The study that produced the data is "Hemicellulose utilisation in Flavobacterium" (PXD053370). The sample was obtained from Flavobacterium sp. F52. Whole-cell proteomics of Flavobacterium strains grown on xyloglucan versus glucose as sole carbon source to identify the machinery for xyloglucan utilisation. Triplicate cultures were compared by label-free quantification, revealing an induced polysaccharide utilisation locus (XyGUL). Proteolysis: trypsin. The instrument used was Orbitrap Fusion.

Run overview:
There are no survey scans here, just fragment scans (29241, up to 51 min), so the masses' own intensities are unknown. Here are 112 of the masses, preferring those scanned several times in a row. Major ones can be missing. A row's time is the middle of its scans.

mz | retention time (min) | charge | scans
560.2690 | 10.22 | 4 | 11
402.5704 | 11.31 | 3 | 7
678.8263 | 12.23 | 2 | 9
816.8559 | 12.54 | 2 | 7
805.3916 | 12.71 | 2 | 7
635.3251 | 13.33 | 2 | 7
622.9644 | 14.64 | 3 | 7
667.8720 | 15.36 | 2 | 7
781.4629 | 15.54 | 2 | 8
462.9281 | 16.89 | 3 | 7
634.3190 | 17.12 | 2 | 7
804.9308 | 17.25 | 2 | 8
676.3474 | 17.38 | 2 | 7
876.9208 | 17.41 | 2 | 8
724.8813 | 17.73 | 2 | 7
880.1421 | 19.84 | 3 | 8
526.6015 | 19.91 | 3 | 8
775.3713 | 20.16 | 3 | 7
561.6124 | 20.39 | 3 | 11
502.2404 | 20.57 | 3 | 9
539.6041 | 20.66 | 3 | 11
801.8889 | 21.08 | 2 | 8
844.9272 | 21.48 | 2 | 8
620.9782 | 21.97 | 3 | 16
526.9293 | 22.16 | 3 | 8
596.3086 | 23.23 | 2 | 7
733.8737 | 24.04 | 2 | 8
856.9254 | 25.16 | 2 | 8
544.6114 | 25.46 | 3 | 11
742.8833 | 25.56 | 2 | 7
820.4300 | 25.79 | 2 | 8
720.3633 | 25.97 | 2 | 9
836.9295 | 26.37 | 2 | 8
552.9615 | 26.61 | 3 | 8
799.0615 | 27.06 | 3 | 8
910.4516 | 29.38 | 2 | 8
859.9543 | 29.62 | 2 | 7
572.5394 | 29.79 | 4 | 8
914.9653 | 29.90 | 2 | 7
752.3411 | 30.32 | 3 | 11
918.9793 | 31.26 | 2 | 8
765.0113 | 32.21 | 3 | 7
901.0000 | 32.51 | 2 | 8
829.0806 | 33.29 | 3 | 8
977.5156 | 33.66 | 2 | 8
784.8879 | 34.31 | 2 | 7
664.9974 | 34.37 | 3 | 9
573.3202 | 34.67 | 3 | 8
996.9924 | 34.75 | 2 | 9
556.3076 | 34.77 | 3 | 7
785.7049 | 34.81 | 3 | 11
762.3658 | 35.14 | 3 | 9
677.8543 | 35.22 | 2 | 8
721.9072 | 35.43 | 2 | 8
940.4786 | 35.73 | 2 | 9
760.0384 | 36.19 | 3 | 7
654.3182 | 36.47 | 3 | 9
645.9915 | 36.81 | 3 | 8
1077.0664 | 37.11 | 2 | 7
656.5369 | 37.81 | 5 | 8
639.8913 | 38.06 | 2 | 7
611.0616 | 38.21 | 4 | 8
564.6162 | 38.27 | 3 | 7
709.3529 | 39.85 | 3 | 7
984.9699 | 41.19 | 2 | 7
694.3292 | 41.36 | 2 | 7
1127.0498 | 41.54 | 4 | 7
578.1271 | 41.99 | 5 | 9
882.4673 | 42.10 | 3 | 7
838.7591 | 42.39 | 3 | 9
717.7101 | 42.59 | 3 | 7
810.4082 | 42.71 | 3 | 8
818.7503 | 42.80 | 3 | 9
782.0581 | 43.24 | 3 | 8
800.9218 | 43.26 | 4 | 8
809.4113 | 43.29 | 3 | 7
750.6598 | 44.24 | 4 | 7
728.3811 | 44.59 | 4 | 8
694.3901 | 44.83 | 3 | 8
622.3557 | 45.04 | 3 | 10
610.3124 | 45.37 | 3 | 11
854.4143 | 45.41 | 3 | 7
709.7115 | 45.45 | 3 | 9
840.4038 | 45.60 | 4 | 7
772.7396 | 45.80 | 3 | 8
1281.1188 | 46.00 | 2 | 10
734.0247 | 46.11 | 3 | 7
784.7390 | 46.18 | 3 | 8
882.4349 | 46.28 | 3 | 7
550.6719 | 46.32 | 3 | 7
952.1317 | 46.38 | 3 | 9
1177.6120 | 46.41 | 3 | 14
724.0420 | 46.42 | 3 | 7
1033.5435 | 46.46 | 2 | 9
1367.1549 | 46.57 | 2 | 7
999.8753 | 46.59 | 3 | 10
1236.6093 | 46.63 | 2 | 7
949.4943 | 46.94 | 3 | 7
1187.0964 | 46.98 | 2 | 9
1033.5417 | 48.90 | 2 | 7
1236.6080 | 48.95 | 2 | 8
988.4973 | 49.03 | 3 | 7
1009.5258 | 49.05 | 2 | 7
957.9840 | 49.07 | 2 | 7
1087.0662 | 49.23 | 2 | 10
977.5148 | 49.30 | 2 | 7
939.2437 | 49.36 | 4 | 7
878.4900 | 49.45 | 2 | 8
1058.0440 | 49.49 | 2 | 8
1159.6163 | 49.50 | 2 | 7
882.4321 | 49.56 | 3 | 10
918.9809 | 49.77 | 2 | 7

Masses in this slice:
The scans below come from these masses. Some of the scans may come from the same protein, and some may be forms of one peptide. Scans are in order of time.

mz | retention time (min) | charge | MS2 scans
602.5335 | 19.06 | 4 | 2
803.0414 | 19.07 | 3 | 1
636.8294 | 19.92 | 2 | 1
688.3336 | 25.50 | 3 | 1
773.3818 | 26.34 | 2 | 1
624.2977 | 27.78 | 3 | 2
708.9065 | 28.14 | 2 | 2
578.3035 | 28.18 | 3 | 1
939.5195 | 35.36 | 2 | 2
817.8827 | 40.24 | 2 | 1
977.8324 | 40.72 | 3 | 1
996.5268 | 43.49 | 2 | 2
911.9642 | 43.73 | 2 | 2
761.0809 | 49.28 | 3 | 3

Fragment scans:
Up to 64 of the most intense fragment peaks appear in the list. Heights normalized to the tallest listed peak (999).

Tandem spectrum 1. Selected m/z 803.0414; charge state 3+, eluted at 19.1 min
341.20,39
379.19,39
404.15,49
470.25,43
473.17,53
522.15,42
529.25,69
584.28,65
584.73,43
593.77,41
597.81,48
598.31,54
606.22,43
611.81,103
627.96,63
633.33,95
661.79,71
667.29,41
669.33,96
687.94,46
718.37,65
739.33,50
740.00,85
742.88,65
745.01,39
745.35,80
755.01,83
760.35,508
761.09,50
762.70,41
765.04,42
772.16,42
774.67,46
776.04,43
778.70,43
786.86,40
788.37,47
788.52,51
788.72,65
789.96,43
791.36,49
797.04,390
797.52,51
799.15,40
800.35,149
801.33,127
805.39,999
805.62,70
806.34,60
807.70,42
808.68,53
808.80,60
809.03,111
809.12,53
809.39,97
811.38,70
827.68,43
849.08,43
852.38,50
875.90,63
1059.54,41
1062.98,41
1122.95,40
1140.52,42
Call: GRELTEALSQHDFHEQNMHK - probable, 90%
Peak identities:
y4 529.25
y10++ 661.79
b7++ 379.19
b11++ 611.81
b12++ 669.33
b14++ 811.38
b15++ 875.90
y9-NH3++ 584.73
y14-H2O++ 852.38
b9-H2O++ 470.25
precursor-H2O+++ 797.04

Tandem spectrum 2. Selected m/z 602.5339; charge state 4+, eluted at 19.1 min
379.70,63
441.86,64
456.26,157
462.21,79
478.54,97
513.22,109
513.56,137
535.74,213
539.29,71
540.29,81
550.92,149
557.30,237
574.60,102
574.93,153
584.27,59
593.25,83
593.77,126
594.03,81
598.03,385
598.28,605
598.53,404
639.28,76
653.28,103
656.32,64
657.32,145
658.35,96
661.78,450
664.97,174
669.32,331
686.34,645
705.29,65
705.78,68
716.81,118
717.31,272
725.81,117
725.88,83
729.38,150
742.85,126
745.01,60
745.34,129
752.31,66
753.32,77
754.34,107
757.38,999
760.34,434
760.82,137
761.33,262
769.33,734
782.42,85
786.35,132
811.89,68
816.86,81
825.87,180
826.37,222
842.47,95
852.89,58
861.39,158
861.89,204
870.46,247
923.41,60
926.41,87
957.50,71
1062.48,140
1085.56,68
Call: GRELTEALSQHDFHEQNMHK - secure, 99%
Peak identities:
y5 657.32
y6 786.35
y7 923.41
y7++ 462.21
y8++ 535.74
y9++ 593.25
y10++ 661.78
y11++ 725.81
y12++ 769.33
y12+++ 513.22
y13++ 825.87
y13+++ 550.92
y14++ 861.39
y14+++ 574.60
b4 456.26
b5 557.30
b6 686.34
b7 757.38
b8 870.46
b9 957.50
b10 1085.56
b12++ 669.32
b13++ 742.85
b15+++ 584.27
b17+++ 664.97
b18++ 1062.48
b19+++ 754.34
y11-H2O++ 716.81
y11-NH3++ 717.31
y12-NH3++ 760.82
y13-H2O++ 816.86
y14-NH3++ 852.89
b5-H2O 539.29
a6 658.35
a8 842.47
precursor-H2O++++ 598.03
precursor-NH3++++ 598.28
y12+++ isotope 513.56
y14+++ isotope 574.93
precursor-NH3++++ isotope 598.53
y13++ isotope 826.37
y14++ isotope 861.89

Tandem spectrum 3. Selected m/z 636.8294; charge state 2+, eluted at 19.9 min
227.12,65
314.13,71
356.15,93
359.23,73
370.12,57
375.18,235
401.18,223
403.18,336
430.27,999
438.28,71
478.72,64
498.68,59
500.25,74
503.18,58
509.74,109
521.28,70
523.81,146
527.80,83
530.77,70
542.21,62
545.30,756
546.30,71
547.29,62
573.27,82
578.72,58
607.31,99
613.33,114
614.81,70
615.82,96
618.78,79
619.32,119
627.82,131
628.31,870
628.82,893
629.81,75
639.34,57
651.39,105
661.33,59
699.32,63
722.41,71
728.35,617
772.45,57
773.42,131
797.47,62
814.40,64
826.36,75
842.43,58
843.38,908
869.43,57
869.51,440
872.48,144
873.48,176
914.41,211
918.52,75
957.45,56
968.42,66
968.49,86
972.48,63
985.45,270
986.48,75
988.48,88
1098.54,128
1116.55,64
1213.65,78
Call: RDEVLDDAAIR - secure, 99%
Peak identities:
y3 359.23
y4 430.27
y5 545.30
y7 773.42
y8 872.48
y10 1116.55
b3 401.18
b4 500.25
b5 613.33
b6 728.35
b7 843.38
b8 914.41
b9 985.45
b10 1098.54
b7-NH3 826.36
b9-NH3 968.42
precursor-H2O++ 627.82
precursor-NH3++ 628.31
precursor-NH3++ isotope 628.82

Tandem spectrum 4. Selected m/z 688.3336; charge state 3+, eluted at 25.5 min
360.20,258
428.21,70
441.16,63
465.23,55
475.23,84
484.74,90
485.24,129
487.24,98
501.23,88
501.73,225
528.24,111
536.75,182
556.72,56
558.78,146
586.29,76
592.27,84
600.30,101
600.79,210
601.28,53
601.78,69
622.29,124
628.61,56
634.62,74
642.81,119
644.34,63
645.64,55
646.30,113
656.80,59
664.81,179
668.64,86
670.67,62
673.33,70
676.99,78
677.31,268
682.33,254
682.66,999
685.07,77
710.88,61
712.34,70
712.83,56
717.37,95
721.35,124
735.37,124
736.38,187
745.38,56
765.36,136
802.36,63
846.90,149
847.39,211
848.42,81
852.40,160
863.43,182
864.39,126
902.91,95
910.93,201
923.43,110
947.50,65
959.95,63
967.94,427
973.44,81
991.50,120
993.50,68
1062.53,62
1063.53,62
Call: KNQYSGWHAQQLFDQGR - secure, 99%
Peak identities:
y3 360.20
y4 475.23
y5 622.29
y6 735.37
y7 863.43
y8 991.50
y9 1062.53
y10++ 600.30
y13++ 765.36
y14++ 846.90
y15++ 910.93
y16++ 967.94
b7 864.39
b8++ 501.23
b9++ 536.75
b11++ 664.81
b12++ 721.35
b14++ 852.40
y6-H2O 717.37
y8-H2O++ 487.24
b9-NH3++ 528.24
b10-NH3++ 592.27
b12-H2O++ 712.34
b12-NH3++ 712.83
precursor-H2O+++ 682.33
precursor-NH3+++ 682.66
y14++ isotope 847.39
y9 isotope 1063.53

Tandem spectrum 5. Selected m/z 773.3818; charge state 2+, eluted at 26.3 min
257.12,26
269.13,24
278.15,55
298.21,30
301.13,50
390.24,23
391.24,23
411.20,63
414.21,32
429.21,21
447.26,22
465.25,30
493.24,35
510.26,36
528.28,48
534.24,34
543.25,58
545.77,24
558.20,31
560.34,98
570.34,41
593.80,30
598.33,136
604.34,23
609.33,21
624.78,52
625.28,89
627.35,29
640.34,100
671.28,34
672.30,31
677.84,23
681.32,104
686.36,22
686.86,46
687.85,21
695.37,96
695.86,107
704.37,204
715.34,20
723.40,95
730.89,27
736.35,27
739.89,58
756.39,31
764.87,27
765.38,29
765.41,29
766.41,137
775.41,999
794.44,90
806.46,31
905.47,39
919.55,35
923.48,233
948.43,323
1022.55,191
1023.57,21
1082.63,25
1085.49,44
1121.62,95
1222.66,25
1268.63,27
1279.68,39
Call: AILYHPDESEIMK - secure, 99%
Peak identities:
y2 278.15
y3 391.24
y6 736.35
y8 948.43
y9 1085.49
y9++ 543.25
y10++ 624.78
y11++ 681.32
b3 298.21
b5 598.33
b11 1268.63
y9-H2O++ 534.24
a5 570.34
precursor-NH3++ 764.87
int. LYH 414.21
int. PDESE 558.20

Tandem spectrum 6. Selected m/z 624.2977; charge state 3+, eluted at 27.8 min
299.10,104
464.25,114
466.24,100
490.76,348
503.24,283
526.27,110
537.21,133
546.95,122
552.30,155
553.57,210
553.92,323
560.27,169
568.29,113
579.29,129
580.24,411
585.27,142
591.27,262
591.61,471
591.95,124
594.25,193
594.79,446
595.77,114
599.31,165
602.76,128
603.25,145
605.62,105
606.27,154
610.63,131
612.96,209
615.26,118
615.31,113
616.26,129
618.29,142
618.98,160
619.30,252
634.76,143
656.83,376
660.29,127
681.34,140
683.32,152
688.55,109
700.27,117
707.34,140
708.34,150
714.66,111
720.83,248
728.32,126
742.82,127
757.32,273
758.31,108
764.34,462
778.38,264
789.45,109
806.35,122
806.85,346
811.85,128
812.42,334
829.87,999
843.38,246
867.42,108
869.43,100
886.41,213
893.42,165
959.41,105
Call: VLMSHDPSHWEYEIK - secure, 99%
Peak identities:
y4 552.30
y5 681.34
y9++ 594.79
y11++ 720.83
y12++ 764.34
y13++ 829.87
y14++ 886.41
y14+++ 591.27
b5 568.29
b6 683.32
b10++ 595.77
b11++ 660.29
b13++ 806.35
precursor-H2O+++ 618.29
y14+++ isotope 591.61

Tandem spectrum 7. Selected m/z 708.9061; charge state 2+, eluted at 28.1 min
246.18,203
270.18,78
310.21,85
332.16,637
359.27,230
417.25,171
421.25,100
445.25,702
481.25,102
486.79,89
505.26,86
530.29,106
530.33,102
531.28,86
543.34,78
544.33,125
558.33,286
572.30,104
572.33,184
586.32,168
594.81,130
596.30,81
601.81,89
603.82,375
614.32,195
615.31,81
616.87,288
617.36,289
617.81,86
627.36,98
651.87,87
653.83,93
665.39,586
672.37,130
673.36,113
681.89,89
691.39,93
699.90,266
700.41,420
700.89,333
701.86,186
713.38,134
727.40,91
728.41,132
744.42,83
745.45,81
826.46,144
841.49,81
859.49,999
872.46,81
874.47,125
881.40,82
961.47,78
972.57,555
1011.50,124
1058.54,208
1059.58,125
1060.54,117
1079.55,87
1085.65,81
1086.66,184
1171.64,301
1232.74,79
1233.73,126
Call: SPFLINKEEIVK - secure, 99%
Peak identities:
y2 246.18
y3 359.27
y5 617.36
y6 745.45
y7 859.49
y8 972.57
y8++ 486.79
y9 1085.65
y9++ 543.34
y10 1232.74
y10++ 616.87
y11++ 665.39
b3 332.16
b4 445.25
b5 558.33
b6 672.37
b9 1058.54
b10 1171.64
b10++ 586.32
y6-NH3 728.41
y7-H2O 841.49
y7-H2O++ 421.25
a4 417.25
a5 530.33
precursor-H2O++ 699.90
precursor-NH3++ 700.41

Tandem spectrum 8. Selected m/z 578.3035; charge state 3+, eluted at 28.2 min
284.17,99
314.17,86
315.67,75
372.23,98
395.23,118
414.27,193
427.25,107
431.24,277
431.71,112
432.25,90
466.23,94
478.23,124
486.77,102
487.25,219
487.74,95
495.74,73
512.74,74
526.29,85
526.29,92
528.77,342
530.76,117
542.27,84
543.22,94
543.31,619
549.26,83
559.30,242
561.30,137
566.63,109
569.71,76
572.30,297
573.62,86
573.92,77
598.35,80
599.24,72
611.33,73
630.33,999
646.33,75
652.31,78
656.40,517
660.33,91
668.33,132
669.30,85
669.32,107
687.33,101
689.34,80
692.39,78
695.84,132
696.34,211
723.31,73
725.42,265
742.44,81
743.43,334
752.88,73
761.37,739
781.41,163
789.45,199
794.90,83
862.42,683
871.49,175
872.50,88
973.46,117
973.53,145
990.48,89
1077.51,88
Call: KTIAELSQTMAQFHK - secure, 99%
Peak identities:
y2 284.17
y3 431.24
y4 559.30
y5 630.33
y5++ 315.67
y6 761.37
y7 862.42
y7++ 431.71
y8 990.48
y8++ 495.74
y9 1077.51
y11++ 660.33
y12++ 695.84
b4 414.27
b5 543.31
b6 656.40
b7 743.43
b8 871.49
b9++ 486.77
y4-NH3 542.27
y8-NH3 973.46
y12-NH3++ 687.33
b5-NH3 526.29
b7-H2O 725.42
precursor-H2O+++ 572.30
int. IAE 314.17
y12++ isotope 696.34

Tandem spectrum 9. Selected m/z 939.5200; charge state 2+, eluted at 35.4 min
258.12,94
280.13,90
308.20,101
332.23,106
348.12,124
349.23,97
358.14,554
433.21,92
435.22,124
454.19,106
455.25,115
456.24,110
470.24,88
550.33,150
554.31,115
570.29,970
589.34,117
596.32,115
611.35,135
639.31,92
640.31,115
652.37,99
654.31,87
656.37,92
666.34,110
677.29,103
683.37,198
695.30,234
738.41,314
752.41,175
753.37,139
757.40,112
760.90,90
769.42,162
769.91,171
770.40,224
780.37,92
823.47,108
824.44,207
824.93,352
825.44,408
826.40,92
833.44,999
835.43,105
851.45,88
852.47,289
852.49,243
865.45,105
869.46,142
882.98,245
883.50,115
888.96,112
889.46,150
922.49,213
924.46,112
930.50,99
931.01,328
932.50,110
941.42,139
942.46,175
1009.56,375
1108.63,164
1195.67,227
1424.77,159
Call: LVQNDLSVASLSTFAGKK - secure, 98%
Peak identities:
y3 332.23
y5 550.33
y7 738.41
y10 1009.56
y11 1108.63
y12 1195.67
y15++ 769.42
y16++ 833.44
y17++ 882.98
b4 455.25
b5 570.29
b6 683.37
b7 770.40
b8 869.46
y12-H2O++ 589.34
y15-NH3++ 760.90
y16-H2O++ 824.44
y16-NH3++ 824.93
b6-NH3 666.34
b7-H2O 752.41
b7-NH3 753.37
b8-H2O 851.45
b9-H2O 922.49
precursor-H2O++ 930.50
precursor-NH3++ 931.01
y16-NH3++ isotope 825.44

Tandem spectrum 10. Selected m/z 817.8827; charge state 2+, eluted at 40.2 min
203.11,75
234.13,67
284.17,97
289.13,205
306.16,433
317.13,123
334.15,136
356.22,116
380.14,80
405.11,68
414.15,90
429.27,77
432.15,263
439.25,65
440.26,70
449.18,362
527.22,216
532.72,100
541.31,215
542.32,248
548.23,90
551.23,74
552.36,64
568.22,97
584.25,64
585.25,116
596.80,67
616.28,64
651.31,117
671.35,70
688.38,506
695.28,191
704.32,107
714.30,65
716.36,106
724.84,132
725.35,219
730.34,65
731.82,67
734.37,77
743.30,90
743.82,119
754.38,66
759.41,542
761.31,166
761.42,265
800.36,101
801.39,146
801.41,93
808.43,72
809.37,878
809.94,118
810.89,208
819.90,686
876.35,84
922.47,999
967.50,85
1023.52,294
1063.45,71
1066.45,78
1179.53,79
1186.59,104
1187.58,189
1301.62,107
Call: WFDYTYAFSGLHK - secure, 99%
Peak identities:
y2 284.17
y5 541.31
y6 688.38
y7 759.41
y8 922.47
y9 1023.52
y10 1186.59
y11 1301.62
y11++ 651.31
y12++ 724.84
b2 334.15
b3 449.18
b6 876.35
y6-NH3 671.35
b5-H2O 695.28
a2 306.16
precursor-NH3++ 809.37
int. DYT 380.14

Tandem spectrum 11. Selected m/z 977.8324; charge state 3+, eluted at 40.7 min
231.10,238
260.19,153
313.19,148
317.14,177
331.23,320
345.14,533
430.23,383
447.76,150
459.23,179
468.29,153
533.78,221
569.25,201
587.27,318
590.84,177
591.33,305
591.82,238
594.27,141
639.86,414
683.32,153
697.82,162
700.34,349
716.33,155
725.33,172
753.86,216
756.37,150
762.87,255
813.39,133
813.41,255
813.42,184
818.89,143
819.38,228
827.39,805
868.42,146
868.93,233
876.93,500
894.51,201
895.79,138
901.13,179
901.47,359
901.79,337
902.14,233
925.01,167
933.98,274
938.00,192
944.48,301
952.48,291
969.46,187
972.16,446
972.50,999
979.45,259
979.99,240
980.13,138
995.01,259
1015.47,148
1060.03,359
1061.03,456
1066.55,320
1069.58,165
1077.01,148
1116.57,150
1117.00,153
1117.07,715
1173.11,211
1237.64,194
Call: TENIEILMNHDTLEVLGDNNVVHAIK - secure, 99%
Peak identities:
y2 260.19
y3 331.23
y4 468.29
y8 894.51
y8++ 447.76
y10 1066.55
y10++ 533.78
y12++ 639.86
y19++ 1060.03
y20++ 1116.57
y21++ 1173.11
y22++ 1237.64
y24+++ 901.13
b2 231.10
b3 345.14
b5 587.27
b6 700.34
b7 813.42
b8 944.48
b13++ 762.87
b14++ 827.39
b15++ 876.93
b5-H2O 569.25
b6-NH3 683.32
b12-NH3++ 697.82
b13-H2O++ 753.86
b14-NH3++ 818.89
b15-NH3++ 868.42
a3 317.14
precursor-NH3+++ 972.16
int. NVV 313.19
b14-NH3++ isotope 819.38
b15-NH3++ isotope 868.93
y24+++ isotope 901.47
precursor-NH3+++ isotope 972.50

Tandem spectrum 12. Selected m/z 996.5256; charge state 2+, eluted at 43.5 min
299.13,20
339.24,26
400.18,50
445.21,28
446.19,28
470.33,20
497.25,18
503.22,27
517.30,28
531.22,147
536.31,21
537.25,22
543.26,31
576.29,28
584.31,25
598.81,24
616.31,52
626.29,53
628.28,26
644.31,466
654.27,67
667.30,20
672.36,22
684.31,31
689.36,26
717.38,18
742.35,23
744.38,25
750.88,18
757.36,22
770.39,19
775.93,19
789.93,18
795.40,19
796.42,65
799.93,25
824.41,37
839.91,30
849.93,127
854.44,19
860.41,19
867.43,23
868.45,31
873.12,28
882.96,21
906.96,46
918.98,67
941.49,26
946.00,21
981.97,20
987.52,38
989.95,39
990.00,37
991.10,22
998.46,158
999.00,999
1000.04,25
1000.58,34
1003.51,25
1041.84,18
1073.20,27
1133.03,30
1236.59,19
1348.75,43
Call: TPSNMIPLGTIAPEFYLK - probable, 90%
Peak identities:
y6 796.42
y12 1348.75
y17++ 946.00
b4 400.18
b5 531.22
b6 644.31
b8 854.44
b6-H2O 626.29
a5 503.22
a6 616.31
precursor-H2O++ 987.52
int. PSN 299.13
int. APEF 445.21
int. PSNMI 543.26

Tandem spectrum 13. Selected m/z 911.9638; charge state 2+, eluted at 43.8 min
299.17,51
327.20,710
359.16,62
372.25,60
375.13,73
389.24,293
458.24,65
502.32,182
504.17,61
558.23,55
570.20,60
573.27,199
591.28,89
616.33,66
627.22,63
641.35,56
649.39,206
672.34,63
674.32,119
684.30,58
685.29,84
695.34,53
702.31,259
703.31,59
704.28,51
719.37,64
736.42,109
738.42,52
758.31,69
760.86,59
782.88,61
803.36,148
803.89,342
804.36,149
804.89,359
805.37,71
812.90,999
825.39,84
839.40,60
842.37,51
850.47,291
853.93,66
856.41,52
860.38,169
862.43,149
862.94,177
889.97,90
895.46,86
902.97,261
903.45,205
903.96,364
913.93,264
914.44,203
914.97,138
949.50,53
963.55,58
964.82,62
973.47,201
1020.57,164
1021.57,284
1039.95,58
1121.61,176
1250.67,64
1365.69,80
Call: VVQMDETGINSFLEKL - secure, 99%
Peak identities:
y3 389.24
y4 502.32
y5 649.39
y6 736.42
y7 850.47
y8 963.55
y9 1020.57
y10 1121.61
y11 1250.67
y12 1365.69
y14++ 812.90
y15++ 862.43
b3 327.20
b4 458.24
b5 573.27
b6 702.31
b7 803.36
b8 860.38
b9 973.47
y14-H2O++ 803.89
y15-NH3++ 853.93
b6-H2O 684.30
b6-NH3 685.29
b8-H2O 842.37
a6 674.32
precursor-H2O++ 902.97
precursor-NH3++ 903.45
int. QMD 375.13
int. QMDE 504.17
b7 isotope 804.36
y15++ isotope 862.94
precursor-NH3++ isotope 903.96

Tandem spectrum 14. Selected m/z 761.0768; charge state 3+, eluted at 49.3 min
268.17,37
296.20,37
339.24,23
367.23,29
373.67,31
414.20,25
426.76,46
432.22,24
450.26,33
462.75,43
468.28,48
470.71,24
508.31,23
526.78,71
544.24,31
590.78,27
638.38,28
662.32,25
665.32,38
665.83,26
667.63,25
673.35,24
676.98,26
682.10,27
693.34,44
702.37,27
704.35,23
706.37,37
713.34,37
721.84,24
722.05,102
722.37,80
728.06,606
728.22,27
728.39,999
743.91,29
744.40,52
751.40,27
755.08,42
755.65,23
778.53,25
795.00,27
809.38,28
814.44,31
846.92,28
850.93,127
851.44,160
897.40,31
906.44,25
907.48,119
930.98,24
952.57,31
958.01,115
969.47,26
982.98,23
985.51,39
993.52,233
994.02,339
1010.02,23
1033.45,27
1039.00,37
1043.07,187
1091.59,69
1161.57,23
Call: VPVATIGTVLYDKEGTEFTIK - secure, 99%
Peak identities:
y4 508.31
y9++ 526.78
y11++ 665.83
y12++ 722.37
y15++ 850.93
y16++ 907.48
y17++ 958.01
y18++ 993.52
y19++ 1043.07
y20++ 1091.59
y20+++ 728.06
b3 296.20
b4 367.23
b5 468.28
b7 638.38
b14++ 743.91
y8-H2O 906.44
b5-H2O 450.26
b16-NH3++ 814.44
a4 339.24
precursor-H2O+++ 755.08
y20+++ isotope 728.39
y15++ isotope 851.44
y18++ isotope 994.02

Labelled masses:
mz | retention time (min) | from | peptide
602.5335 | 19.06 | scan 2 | GRELTEALSQHDFHEQNMHK
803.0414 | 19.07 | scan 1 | GRELTEALSQHDFHEQNMHK
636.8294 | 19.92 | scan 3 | RDEVLDDAAIR
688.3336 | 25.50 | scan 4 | KNQYSGWHAQQLFDQGR
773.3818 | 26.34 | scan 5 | AILYHPDESEIMK
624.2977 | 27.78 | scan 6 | VLMSHDPSHWEYEIK
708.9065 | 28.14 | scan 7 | SPFLINKEEIVK
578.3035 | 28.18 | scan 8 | KTIAELSQTMAQFHK
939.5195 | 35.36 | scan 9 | LVQNDLSVASLSTFAGKK
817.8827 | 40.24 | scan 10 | WFDYTYAFSGLHK
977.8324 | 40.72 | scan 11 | TENIEILMNHDTLEVLGDNNVVHAIK
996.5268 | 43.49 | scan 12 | TPSNMIPLGTIAPEFYLK
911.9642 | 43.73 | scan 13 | VVQMDETGINSFLEKL
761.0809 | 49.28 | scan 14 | VPVATIGTVLYDKEGTEFTIK